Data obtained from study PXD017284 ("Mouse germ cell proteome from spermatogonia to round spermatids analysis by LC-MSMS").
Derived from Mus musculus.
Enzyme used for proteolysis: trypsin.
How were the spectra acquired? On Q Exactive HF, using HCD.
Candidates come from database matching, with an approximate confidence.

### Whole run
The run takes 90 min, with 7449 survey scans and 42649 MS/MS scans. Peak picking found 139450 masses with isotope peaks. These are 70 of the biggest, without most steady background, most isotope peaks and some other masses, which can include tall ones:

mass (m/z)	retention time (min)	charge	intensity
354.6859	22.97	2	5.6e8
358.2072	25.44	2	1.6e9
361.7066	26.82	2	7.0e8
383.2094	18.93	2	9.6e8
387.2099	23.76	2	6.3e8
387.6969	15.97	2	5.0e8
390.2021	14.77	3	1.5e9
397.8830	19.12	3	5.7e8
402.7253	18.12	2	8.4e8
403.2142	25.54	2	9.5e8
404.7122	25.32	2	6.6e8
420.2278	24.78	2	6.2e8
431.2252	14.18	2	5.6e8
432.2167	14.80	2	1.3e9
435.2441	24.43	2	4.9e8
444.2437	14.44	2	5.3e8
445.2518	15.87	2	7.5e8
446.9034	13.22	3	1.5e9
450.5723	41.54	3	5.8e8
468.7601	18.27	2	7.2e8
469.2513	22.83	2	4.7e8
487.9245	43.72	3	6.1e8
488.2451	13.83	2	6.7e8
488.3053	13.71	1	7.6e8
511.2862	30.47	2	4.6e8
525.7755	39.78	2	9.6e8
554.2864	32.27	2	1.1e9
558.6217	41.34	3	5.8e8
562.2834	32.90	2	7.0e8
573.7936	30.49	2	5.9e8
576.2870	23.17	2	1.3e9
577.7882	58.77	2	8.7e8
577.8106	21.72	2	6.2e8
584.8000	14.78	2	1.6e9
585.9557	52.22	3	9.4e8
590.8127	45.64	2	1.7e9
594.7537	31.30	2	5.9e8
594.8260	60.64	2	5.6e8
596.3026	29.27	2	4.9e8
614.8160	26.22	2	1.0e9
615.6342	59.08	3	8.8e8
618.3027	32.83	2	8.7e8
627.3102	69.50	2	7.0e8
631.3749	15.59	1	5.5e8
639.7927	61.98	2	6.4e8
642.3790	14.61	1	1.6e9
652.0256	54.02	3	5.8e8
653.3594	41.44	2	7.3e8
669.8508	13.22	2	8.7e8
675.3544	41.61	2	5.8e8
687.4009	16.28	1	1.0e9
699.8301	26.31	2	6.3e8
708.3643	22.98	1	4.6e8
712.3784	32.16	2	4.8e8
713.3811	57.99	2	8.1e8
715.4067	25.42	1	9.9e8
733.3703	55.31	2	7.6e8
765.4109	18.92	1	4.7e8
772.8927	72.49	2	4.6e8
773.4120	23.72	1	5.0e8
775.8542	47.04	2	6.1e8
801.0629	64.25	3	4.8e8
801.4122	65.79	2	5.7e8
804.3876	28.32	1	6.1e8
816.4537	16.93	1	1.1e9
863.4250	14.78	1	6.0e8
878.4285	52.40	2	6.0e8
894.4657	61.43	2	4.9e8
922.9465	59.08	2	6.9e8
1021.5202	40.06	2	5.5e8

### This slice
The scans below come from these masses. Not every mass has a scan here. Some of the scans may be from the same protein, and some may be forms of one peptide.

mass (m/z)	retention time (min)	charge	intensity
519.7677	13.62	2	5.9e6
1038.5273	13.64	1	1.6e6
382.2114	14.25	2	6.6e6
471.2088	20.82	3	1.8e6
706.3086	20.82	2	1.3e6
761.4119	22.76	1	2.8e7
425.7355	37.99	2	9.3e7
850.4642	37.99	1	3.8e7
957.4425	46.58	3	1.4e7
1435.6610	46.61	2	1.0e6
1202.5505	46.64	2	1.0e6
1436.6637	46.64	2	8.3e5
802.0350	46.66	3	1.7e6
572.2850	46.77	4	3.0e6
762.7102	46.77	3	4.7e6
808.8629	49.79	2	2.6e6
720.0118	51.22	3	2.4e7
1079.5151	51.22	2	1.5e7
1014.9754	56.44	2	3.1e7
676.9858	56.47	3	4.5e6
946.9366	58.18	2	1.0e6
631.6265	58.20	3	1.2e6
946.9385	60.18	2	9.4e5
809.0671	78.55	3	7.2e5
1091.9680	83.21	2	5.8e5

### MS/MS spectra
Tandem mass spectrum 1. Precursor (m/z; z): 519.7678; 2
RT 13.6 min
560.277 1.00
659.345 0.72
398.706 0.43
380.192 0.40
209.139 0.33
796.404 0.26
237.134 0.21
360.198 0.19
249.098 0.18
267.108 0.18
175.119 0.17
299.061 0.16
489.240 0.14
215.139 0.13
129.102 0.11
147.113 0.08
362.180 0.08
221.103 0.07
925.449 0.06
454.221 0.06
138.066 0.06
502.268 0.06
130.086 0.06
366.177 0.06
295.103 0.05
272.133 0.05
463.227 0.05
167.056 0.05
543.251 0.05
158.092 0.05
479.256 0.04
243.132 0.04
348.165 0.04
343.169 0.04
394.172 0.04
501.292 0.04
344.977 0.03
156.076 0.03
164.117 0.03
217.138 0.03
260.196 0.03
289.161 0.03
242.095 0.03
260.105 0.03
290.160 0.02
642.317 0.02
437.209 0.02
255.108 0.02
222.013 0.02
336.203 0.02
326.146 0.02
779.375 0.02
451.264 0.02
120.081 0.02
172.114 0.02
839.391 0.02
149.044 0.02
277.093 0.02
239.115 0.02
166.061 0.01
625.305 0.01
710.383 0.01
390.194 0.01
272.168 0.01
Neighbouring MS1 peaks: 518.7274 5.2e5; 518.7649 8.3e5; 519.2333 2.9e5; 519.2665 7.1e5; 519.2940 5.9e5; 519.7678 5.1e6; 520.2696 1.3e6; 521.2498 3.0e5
ID: IEHVAEANR - 0.99
Source protein: HDGF like 1 (Hdgfl1, Q2VPR5)
Fragment matches:
158.092 → y1-17
175.119 → y1
209.139 → int. HV-28
215.139 → a2
237.134 → int. HV
239.115 → int. EH-28
243.132 → b2
249.098 → int. EH-18
267.108 → int. EH
272.133 → y2-17
289.161 → y2
343.169 → y3-17
348.165 → int. EHV-18
360.198 → y3
362.180 → b3-18
366.177 → int. EHV
380.192 → b3
390.194 → y7-17^2
398.706 → y7^2
451.264 → a4
454.221 → y8-18^2
463.227 → y8^2
479.256 → b4
489.240 → y4
543.251 → y5-17
560.277 → y5
642.317 → y6-17
659.345 → y6
779.375 → y7-17
796.404 → y7
925.449 → y8

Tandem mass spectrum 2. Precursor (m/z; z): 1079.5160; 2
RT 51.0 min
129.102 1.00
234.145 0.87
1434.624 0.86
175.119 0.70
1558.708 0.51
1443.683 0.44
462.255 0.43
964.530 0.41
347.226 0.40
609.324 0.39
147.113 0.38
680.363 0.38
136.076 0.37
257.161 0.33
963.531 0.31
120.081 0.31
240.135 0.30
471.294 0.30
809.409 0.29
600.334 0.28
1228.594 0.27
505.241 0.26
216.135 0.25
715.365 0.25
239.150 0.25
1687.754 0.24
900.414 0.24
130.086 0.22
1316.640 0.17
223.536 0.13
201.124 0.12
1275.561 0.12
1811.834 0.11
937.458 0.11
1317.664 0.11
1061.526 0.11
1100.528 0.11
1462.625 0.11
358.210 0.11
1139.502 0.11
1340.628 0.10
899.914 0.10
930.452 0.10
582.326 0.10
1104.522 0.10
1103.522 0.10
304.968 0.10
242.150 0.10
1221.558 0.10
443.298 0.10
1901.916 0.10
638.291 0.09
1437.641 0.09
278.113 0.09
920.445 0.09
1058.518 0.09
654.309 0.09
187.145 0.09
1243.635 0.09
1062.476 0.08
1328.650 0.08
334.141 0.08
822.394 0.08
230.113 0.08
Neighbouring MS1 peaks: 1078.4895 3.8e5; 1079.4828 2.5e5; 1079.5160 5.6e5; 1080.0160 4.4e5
ID: KQTIEN(deam)SQGAYQEAFDISK - 0.99
Source protein: 14-3-3 protein theta (Ywhaq, P68254)
Fragment matches:
120.081 → Imm-F
129.102 → y1-18
130.086 → y1-17
136.076 → Imm-Y
147.113 → y1
201.124 → int. IS
216.135 → y2-18
230.113 → int. QT
234.145 → y2
239.150 → b2-18
240.135 → b2-17
257.161 → b2
334.141 → int. AFD
347.226 → y3
358.210 → b3
443.298 → a4
462.255 → y4
471.294 → b4
582.326 → b5-18
600.334 → b5
609.324 → y5
680.363 → y6
715.365 → b6
809.409 → y7
920.445 → y8-17
930.452 → b8
937.458 → y8
1058.518 → b10
1100.528 → y9
1221.558 → b11
1228.594 → y11
1443.683 → y13
1558.708 → y14
1687.754 → y15
1811.834 → b16

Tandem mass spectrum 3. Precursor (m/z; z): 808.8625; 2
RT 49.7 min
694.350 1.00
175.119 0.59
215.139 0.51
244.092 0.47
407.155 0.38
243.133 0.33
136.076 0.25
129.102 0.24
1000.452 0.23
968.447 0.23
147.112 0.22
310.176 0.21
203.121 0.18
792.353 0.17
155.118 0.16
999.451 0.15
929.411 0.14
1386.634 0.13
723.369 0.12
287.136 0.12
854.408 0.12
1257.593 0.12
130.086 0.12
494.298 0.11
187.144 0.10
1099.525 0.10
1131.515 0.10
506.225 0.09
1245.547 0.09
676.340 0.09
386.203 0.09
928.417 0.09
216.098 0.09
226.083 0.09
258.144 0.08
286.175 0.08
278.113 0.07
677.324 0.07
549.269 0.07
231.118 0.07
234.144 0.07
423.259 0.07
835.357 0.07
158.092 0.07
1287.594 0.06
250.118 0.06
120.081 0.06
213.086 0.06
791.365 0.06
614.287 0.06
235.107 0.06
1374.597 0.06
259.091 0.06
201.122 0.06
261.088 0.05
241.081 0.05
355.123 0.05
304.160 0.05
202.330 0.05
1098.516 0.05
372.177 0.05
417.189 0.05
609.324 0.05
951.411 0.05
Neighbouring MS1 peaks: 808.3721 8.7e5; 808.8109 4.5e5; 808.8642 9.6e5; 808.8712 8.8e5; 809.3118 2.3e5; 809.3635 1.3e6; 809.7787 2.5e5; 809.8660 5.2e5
ID: LEENYNMNDALYK - 0.99
Source protein: Serpin B6 (Serpinb6, Q60854)
Fragment matches:
129.102 → y1-18
130.086 → y1-17
136.076 → Imm-Y
147.112 → y1
215.139 → a2
243.133 → b2
310.176 → y2
372.177 → b3
407.155 → int. ENY
423.259 → y3
494.298 → y4
609.324 → y5
723.369 → y6
854.408 → y7
968.447 → y8
1131.515 → y9
1245.547 → y10
1374.597 → y11

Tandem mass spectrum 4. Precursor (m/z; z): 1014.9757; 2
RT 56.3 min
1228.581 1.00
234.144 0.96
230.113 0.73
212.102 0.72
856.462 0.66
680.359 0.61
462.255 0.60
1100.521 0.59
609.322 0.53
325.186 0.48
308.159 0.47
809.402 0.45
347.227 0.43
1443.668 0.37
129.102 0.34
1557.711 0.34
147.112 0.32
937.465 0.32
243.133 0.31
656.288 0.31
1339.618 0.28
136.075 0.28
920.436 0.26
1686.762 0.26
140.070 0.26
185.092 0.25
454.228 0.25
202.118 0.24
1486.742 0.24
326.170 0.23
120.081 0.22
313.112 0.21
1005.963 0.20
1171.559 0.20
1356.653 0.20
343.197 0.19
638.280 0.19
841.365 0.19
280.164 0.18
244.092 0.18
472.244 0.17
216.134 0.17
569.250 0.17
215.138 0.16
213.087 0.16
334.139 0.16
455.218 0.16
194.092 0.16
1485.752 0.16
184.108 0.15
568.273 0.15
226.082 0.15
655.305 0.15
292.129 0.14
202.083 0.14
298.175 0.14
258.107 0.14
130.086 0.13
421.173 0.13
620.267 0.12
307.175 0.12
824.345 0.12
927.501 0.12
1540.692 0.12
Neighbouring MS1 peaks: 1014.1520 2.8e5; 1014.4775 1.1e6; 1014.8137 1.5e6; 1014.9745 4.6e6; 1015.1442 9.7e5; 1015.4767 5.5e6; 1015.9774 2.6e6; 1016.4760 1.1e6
Relative to scan 2, the neutral mass is about 129.08 Da lighter. Recurring here: scan 2's y4, y5, y6, y7, y8, y9, y11 and y13.
ID: QTIENSQGAYQEAFDISK - 0.99
Source protein: 14-3-3 protein theta (Ywhaq, P68254)
Fragment matches:
120.081 → Imm-F
129.102 → y1-18
130.086 → y1-17
136.075 → Imm-Y
147.112 → y1
202.083 → int. NS
202.118 → a2
212.102 → b2-18
213.087 → b2-17
215.138 → int. TI
216.134 → y2-18
226.082 → int. EN-18
230.113 → b2
234.144 → y2
243.133 → int. IE
244.092 → int. EN
258.107 → int. QE
292.129 → int. YQ
325.186 → b3-18
326.170 → b3-17
334.139 → int. AFD
343.197 → b3
347.227 → y3
421.173 → int. YQE
454.228 → b4-18
462.255 → y4
472.244 → b4
568.273 → b5-18
569.250 → b5-17
609.322 → y5
655.305 → b6-18
656.288 → b6-17
680.359 → y6
809.402 → y7
841.365 → b8-17
920.436 → y8-17
937.465 → y8
1005.963 → p-18^2
1100.521 → y9
1171.559 → y10
1228.581 → y11
1339.618 → y12-17
1443.668 → y13
1540.692 → y14-17
1557.711 → y14
1686.762 → y15

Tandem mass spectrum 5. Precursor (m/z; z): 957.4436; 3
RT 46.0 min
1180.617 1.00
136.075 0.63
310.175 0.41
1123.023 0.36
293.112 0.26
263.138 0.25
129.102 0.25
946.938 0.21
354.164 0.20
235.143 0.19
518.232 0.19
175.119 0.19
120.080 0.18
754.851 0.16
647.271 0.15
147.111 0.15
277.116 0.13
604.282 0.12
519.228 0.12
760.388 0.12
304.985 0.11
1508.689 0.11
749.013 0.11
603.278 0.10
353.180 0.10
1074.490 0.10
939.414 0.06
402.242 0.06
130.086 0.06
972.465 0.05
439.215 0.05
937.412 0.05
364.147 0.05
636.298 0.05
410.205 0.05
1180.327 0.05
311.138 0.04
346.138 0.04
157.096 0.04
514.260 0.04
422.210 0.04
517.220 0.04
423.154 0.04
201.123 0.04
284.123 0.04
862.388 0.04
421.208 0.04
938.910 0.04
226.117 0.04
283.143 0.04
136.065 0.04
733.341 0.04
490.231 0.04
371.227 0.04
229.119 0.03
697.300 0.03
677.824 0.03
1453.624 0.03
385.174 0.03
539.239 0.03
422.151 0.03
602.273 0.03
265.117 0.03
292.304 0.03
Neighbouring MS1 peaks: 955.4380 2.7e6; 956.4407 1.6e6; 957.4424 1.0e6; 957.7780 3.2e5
ID: VYFESPPGTPGETPGPGNNPDKDDQVR - 0.90
Source protein: Protein phosphatase 1 regulatory subunit 14 (Ppp1r14bl, Q14BX6)
Fragment matches:
120.080 → Imm-F
136.075 → Imm-Y
175.119 → y1
235.143 → a2
263.138 → b2
284.123 → int. PGE
346.138 → int. FES-18
353.180 → int. PPGT
364.147 → int. FES
402.242 → y3
410.205 → b3
539.239 → b4
677.824 → y12^2
754.851 → y14^2
760.388 → y6
946.938 → y18^2
972.465 → y8
1074.490 → y21^2
1123.023 → y22^2
1508.689 → y14

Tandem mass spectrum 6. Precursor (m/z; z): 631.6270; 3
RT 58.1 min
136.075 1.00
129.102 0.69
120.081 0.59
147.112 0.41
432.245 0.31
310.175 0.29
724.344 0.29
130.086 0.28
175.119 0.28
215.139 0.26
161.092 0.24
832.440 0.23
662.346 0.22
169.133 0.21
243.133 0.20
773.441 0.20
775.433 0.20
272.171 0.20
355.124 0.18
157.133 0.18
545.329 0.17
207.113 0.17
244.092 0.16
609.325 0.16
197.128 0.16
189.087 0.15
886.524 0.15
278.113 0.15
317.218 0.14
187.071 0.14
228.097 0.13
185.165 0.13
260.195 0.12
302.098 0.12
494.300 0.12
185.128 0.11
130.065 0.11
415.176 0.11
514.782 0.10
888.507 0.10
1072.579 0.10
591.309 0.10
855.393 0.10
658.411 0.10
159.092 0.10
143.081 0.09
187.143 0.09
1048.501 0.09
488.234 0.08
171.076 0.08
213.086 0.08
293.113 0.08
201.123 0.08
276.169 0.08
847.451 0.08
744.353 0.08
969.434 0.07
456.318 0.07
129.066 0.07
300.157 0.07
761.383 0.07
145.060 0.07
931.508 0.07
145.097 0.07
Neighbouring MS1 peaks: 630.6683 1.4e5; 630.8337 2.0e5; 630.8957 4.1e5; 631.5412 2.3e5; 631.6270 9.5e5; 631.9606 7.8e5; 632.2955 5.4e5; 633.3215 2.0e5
Relative to scan 3, this peptide measures about 276.15 Da heavier. Recurring here: scan 3's y1, y2, y4 and y5.
ID: FKLEENYNMN(deam)DALYK - 0.99
Source protein: Serpin B6 (Serpinb6, Q60854)
Fragment matches:
120.081 → Imm-F
129.102 → y1-18
130.086 → y1-17
136.075 → Imm-Y
147.112 → y1
276.169 → b2
300.157 → int. DAL
302.098 → int. N(deam)DA
310.175 → y2
494.300 → y4
591.309 → y5-18
609.325 → y5
724.344 → y6
744.353 → b6-17
761.383 → b6
855.393 → y7
969.434 → y8

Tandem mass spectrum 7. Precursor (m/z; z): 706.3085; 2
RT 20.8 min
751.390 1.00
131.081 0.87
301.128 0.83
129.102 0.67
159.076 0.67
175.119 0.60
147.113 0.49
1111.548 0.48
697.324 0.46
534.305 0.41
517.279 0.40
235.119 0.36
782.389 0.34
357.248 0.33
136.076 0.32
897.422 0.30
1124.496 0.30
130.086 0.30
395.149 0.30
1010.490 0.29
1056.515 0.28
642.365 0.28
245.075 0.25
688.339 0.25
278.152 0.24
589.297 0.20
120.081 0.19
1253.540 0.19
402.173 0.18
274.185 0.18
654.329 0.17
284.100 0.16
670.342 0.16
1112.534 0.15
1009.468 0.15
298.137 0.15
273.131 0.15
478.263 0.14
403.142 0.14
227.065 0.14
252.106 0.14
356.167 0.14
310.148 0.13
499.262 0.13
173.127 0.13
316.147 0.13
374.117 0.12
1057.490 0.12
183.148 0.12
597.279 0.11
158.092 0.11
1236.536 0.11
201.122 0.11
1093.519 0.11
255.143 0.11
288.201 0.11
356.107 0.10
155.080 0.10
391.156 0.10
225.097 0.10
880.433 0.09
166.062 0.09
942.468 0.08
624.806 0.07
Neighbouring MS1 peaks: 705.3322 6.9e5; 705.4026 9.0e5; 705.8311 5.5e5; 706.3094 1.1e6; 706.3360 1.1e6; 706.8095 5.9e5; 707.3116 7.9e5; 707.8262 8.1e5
ID: SAEDEEPHC(cam)PLK - 0.99
Source protein: HDGF like 1 (Hdgfl1, Q2VPR5)
Fragment matches:
129.102 → y1-18
130.086 → y1-17
131.081 → a2
147.113 → y1
159.076 → b2
356.107 → int. EDE-18
357.248 → y3
374.117 → int. EDE
395.149 → int. PHC(cam)
403.142 → b4
517.279 → y4
654.329 → y5
751.390 → y6
880.433 → y7
1009.468 → y8
1124.496 → y9
1253.540 → y10

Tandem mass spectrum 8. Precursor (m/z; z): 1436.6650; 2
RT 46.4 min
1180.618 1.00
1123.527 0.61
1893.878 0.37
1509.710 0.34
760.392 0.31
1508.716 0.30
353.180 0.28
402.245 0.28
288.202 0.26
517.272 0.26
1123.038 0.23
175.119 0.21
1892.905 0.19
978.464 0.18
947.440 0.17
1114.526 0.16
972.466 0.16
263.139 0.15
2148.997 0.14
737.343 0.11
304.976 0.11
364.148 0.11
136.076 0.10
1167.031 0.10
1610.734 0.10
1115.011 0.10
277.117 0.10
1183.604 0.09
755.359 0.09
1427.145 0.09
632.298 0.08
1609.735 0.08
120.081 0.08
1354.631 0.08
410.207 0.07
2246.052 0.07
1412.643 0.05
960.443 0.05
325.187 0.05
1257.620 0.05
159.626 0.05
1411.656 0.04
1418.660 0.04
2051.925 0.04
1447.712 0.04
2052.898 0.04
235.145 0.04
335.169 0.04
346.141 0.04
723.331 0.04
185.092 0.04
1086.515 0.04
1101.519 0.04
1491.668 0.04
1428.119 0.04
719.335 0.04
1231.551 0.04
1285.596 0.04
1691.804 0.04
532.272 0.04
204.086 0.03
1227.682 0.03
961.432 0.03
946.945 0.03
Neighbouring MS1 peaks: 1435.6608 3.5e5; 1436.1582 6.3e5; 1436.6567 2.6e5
ID: VYFESPPGTPGETPGPGN(deam)NPDKDDQVR picked at isotope +1 - 0.85 / something unlisted - 0.15
Source protein: Protein phosphatase 1 regulatory subunit 14 (Ppp1r14bl, Q14BX6)
Fragment matches:
120.081 → Imm-F
136.076 → Imm-Y
175.119 → y1
185.092 → int. SP
235.145 → a2
263.139 → b2
277.117 → int. FE
346.141 → int. FES-18
353.180 → int. PPGT
364.148 → int. FES
402.245 → y3
410.207 → b3
517.272 → y4
632.298 → y5
723.331 → b6
755.359 → y14^2
760.392 → y6
947.440 → y18^2
960.443 → b9-18
972.466 → y8
978.464 → b9
1086.515 → y9
1114.526 → b11-18
1115.011 → y22-17^2
1123.527 → y22^2
1167.031 → y23^2
1231.551 → y24^2
1412.643 → y13
1427.145 → p-18^2
1491.668 → y14-18
1509.710 → y14
1610.734 → y15
1893.878 → y18
2051.925 → y20
2148.997 → y21
2246.052 → y22

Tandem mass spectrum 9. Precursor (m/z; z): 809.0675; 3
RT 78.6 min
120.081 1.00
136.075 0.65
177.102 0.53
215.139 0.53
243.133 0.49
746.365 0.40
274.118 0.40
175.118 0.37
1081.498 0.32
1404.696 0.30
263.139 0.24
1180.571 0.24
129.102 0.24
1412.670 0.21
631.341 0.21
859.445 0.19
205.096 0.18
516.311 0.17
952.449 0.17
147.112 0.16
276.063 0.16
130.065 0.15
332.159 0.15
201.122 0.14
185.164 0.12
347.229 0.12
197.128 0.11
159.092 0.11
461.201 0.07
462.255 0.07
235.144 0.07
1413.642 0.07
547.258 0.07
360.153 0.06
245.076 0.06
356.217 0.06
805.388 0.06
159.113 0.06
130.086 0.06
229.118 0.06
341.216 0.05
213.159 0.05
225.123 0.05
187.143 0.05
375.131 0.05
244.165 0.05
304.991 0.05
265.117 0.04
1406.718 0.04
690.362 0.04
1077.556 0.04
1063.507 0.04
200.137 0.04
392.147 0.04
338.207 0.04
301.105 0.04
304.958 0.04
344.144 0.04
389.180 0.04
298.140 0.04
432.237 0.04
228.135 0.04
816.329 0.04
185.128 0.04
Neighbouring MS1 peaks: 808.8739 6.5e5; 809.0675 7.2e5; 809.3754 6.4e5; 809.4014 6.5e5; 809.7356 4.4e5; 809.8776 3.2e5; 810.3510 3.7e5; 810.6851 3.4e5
ID: ELLVDC(cam)YKPTEAFIN(deam)DLLDR - 0.90
Source protein: Protein phosphatase 1 regulatory subunit 14 (Ppp1r14bl, Q14BX6)
Fragment matches:
120.081 → Imm-F
136.075 → Imm-Y
175.118 → y1
185.164 → int. LV-28
201.122 → int. IN(deam)-28
213.159 → int. LV
215.139 → a2
225.123 → b2-18
229.118 → int. IN(deam)
243.133 → b2
276.063 → int. DC(cam)
338.207 → b3-18
344.144 → int. IN(deam)D
356.217 → b3
375.131 → int. VDC(cam)
516.311 → y4
631.341 → y5
746.365 → y6
859.445 → y7
1077.556 → y9
1404.696 → y12

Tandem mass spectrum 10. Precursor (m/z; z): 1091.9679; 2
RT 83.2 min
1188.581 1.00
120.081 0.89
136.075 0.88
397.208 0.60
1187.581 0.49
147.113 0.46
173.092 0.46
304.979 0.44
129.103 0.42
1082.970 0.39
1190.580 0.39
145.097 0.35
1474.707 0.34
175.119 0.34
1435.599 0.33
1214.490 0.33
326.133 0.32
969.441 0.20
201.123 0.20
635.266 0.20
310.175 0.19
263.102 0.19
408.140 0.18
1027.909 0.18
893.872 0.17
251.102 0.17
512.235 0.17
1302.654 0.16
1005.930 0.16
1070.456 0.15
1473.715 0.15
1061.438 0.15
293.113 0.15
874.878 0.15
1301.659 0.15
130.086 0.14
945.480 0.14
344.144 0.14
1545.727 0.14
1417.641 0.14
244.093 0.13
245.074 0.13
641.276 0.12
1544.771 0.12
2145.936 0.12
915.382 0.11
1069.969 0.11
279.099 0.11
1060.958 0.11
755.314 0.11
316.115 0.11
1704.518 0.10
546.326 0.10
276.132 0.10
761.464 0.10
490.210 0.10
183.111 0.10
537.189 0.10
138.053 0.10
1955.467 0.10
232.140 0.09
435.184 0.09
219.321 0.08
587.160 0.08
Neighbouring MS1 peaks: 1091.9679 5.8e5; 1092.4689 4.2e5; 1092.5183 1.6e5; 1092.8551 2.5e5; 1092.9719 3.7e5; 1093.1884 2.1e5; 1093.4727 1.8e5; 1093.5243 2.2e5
ID: TAFDEAIAELDTLNEDSYK plus a calcium ion in place of two protons (+37.947 Da), site not determined - 0.90
Source protein: 14-3-3 protein theta (Ywhaq, P68254)
Fragment matches:
120.081 → Imm-F
129.103 → y1-18
130.086 → y1-17
136.075 → Imm-Y
145.097 → a2
147.113 → y1
173.092 → b2
244.093 → int. NE
245.074 → int. DE
251.102 → int. SY
263.102 → int. FD
310.175 → y2
316.115 → int. DEA
397.208 → y3
435.184 → b4
512.235 → y4
635.266 → b6
641.276 → y5
755.314 → y6
874.878 → y15^2
969.441 → y8
1005.930 → y17^2
1082.970 → p-18^2
1214.490 → b11
1435.599 → y12

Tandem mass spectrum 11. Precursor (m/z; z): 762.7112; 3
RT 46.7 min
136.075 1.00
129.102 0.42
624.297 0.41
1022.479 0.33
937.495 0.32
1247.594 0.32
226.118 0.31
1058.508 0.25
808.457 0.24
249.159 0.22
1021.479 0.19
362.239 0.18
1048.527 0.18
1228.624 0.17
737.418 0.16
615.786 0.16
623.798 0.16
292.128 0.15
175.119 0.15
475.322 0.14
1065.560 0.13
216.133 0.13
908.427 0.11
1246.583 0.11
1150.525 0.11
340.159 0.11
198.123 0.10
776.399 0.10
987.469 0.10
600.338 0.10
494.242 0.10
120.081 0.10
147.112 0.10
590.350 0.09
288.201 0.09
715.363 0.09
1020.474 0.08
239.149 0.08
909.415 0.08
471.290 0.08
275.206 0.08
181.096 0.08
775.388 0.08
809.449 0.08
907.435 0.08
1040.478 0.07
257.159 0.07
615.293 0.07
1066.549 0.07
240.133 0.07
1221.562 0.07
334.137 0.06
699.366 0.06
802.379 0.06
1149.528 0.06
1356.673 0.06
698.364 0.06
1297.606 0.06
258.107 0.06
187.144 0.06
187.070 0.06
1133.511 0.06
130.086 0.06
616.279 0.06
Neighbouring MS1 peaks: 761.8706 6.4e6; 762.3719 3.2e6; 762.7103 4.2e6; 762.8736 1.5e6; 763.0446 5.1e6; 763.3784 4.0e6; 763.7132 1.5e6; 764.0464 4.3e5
Relative to scan 2, the neutral mass is about 128.09 Da heavier. Recurring here: that scan's b2, b4, b5, b6, b10, b11 and y1. Moved by the same mass: scan 2's y2 to 362.239 (y3 here), y3 to 475.322 (y4 here), y4 to 590.350 (y5 here), y5 to 737.418 (y6 here), y6 to 808.457 (y7 here).
ID: KQTIEN(deam)SQGAYQEAFDISKK - 0.98
Source protein: 14-3-3 protein theta (Ywhaq, P68254)
Fragment matches:
120.081 → b2-18^2
129.102 → y1-18
130.086 → y1-17
136.075 → Imm-Y
147.112 → y1
198.123 → int. SK-18
216.133 → int. SK
239.149 → b2-18
240.133 → b2-17
257.159 → b2
258.107 → int. QE
275.206 → y2
292.128 → int. YQ
334.137 → int. AFD
362.239 → y3
471.290 → b4
475.322 → y4
494.242 → b9^2
590.350 → y5
600.338 → b5
715.363 → b6
737.418 → y6
802.379 → b7
808.457 → y7
908.427 → y16^2
937.495 → y8
987.469 → b9
1048.527 → y9-17
1058.508 → b10
1065.560 → y9
1221.562 → b11
1228.624 → y10
1356.673 → y12

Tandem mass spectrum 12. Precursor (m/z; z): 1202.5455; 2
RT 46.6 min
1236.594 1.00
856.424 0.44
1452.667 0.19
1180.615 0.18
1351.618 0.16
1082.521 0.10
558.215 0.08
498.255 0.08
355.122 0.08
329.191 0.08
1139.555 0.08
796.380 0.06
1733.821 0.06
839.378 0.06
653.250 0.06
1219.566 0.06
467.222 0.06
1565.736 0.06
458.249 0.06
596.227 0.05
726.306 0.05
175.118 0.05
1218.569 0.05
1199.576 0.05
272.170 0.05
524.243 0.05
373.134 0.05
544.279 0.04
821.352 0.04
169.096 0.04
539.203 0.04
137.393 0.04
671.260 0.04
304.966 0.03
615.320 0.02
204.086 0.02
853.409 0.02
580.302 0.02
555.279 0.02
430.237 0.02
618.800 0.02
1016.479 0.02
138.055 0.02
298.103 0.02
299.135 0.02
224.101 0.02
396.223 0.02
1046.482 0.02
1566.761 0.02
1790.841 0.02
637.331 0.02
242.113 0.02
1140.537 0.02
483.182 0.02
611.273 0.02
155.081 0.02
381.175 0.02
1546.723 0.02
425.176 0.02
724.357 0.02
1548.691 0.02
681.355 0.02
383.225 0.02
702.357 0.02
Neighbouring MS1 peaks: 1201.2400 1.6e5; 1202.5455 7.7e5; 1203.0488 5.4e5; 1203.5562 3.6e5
ID: (ac)-ADSGPSGGPALTDPGPEPGSANTGPR - 0.99
Source protein: Protein phosphatase 1 regulatory subunit 14 (Ppp1r14bl, Q14BX6)
Fragment matches:
155.081 → int. GP
169.096 → int. PA
175.118 → y1
224.101 → int. SGP-18
242.113 → int. SGP
272.170 → y2
298.103 → b3-18
299.135 → int. GPSG
329.191 → y3
355.122 → b4-18
373.134 → b4
381.175 → int. PGPE
383.225 → int. PALT
430.237 → y4
467.222 → int. PSGGPA
498.255 → int. PALTD
539.203 → b6-18
544.279 → y5
596.227 → b7-18
615.320 → y6
618.800 → y13^2
653.250 → b8-18
671.260 → b8
702.357 → y7
821.352 → b10-18
856.424 → y9
1016.479 → y22^2
1082.521 → y11
1139.555 → y12
1218.569 → y13-18
1219.566 → y13-17
1236.594 → y13
1351.618 → y14
1452.667 → y15
1548.691 → b17
1565.736 → y16
1733.821 → y18
1790.841 → y19

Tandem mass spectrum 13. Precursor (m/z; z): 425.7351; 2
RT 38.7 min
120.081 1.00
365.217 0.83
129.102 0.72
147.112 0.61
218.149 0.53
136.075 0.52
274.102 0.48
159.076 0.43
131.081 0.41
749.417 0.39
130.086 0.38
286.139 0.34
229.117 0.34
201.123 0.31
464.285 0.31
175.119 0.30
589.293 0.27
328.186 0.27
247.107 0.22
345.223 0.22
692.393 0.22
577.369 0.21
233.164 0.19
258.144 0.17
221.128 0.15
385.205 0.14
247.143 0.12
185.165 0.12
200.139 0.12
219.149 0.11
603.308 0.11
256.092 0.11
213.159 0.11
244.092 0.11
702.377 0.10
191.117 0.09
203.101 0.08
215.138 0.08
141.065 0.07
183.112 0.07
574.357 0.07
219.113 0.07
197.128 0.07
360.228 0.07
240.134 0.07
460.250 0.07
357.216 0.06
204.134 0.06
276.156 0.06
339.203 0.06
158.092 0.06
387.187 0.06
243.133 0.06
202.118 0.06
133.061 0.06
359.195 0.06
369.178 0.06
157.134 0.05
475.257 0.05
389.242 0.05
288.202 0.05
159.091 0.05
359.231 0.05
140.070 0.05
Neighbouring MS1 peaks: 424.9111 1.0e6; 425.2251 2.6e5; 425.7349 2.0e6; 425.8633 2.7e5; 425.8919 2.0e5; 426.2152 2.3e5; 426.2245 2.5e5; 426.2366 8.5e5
ID: TGDLVFAK - 0.99
Source protein: HDGF like 1 (Hdgfl1, Q2VPR5)
Fragment matches:
120.081 → Imm-F
129.102 → y1-18
130.086 → y1-17
131.081 → a2
141.065 → b2-18
147.112 → y1
159.076 → b2
185.165 → int. LV-28
191.117 → int. FA-28
200.139 → y2-18
201.123 → y2-17
213.159 → int. LV
218.149 → y2
219.113 → int. FA
219.149 → int. VF-28
229.117 → int. DL
247.143 → int. VF
256.092 → b3-18
274.102 → b3
286.139 → int. GDL
328.186 → int. DLV
360.228 → int. LVF
365.217 → y3
369.178 → b4-18
385.205 → int. GDLV
387.187 → b4
464.285 → y4
475.257 → int. DLVF
577.369 → y5
692.393 → y6
749.417 → y7

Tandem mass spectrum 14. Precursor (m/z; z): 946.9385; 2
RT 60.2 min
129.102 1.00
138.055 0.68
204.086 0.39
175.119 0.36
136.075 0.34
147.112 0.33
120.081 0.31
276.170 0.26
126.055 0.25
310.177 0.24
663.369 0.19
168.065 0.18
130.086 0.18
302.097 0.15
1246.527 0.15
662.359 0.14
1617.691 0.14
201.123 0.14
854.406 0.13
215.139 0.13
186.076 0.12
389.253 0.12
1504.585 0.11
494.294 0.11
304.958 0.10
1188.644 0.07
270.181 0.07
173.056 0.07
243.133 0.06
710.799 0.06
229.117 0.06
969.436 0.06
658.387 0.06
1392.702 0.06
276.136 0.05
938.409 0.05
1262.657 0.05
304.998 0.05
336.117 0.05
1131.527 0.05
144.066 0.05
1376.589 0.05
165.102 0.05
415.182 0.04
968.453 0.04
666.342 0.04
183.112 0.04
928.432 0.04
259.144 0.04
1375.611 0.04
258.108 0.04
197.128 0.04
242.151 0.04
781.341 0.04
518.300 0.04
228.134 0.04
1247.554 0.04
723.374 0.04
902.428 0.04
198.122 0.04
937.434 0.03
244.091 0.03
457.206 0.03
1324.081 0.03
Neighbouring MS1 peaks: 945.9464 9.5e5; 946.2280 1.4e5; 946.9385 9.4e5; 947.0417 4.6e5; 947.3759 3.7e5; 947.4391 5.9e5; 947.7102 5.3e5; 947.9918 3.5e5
Same neutral mass as scan 6, at another charge, but 2 min later. A modification may sit on another residue here, which would move the fragments between the two sites. Shared peaks include scan 6's b2, y1, y2 and y4.
ID: FKLEEN(deam)YNMNDALYK - 0.75 / FKLEENYN(deam)MNDALYK - 0.25
Same sequence; the site is what is uncertain.
Source protein: Serpin B6 (Serpinb6, Q60854)
Fragment matches under the best match:
120.081 → Imm-F
129.102 → y1-18
130.086 → y1-17
136.075 → Imm-Y
147.112 → y1
259.144 → b2-17
276.170 → b2
310.177 → y2
389.253 → b3
494.294 → y4
518.300 → b4
723.374 → y6
854.406 → y7
938.409 → p-17^2
968.453 → y8
1131.527 → y9
1246.527 → y10
1375.611 → y11
1617.691 → y13

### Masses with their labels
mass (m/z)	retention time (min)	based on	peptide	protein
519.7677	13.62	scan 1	IEHVAEANR	Hdgfl1
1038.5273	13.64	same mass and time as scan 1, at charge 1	IEHVAEANR	Hdgfl1
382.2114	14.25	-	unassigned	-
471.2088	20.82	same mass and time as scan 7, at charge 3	SAEDEEPHC(cam)PLK	Hdgfl1
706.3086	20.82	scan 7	SAEDEEPHC(cam)PLK	Hdgfl1
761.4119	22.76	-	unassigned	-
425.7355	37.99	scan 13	TGDLVFAK	Hdgfl1
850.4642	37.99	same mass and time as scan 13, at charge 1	TGDLVFAK	Hdgfl1
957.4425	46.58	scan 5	VYFESPPGTPGETPGPGNNPDKDDQVR	Ppp1r14bl
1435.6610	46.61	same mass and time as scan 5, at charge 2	VYFESPPGTPGETPGPGNNPDKDDQVR	Ppp1r14bl
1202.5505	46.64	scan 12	(ac)-ADSGPSGGPALTDPGPEPGSANTGPR	Ppp1r14bl
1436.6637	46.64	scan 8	VYFESPPGTPGETPGPGN(deam)NPDKDDQVR picked at isotope +1	Ppp1r14bl
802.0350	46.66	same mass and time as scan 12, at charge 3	(ac)-ADSGPSGGPALTDPGPEPGSANTGPR	Ppp1r14bl
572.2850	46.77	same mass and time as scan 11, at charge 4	KQTIEN(deam)SQGAYQEAFDISKK	Ywhaq
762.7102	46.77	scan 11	KQTIEN(deam)SQGAYQEAFDISKK	Ywhaq
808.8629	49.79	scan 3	LEENYNMNDALYK	Serpinb6
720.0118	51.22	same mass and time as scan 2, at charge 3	KQTIEN(deam)SQGAYQEAFDISK	Ywhaq
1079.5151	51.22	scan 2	KQTIEN(deam)SQGAYQEAFDISK	Ywhaq
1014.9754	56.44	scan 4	QTIENSQGAYQEAFDISK	Ywhaq
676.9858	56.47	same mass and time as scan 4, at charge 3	QTIENSQGAYQEAFDISK	Ywhaq
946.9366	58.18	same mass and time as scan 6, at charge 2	FKLEENYNMN(deam)DALYK	Serpinb6
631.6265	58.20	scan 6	FKLEENYNMN(deam)DALYK	Serpinb6
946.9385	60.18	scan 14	FKLEEN(deam)YNMNDALYK (site uncertain)	Serpinb6
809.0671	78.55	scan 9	ELLVDC(cam)YKPTEAFIN(deam)DLLDR	Ppp1r14bl
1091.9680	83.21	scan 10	TAFDEAIAELDTLNEDSYK, carrying a calcium ion in place of two protons (+37.947 Da) at an undetermined site	Ywhaq

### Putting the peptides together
- Scans 1, 7 and 13: 3 peptides of HDGF like 1 (Hdgfl1, Q2VPR5). These scans cover residues 11-18, 29-37 and 213-224 of its 283 residues.
- Scans 2, 4, 10 and 11: 4 peptides of 14-3-3 protein theta (Ywhaq, P68254). These scans cover residues 139-158 and 194-212 of its 245 residues.
- Scans 3, 6 and 14: 2 peptides of Serpin B6 (Serpinb6, Q60854). These scans cover residues 276-290 of its 378 residues.
- Scans 5, 8, 9 and 12: 3 peptides of Protein phosphatase 1 regulatory subunit 14 (Ppp1r14bl, Q14BX6). These scans cover residues 2-54 and 121-140 of its 153 residues.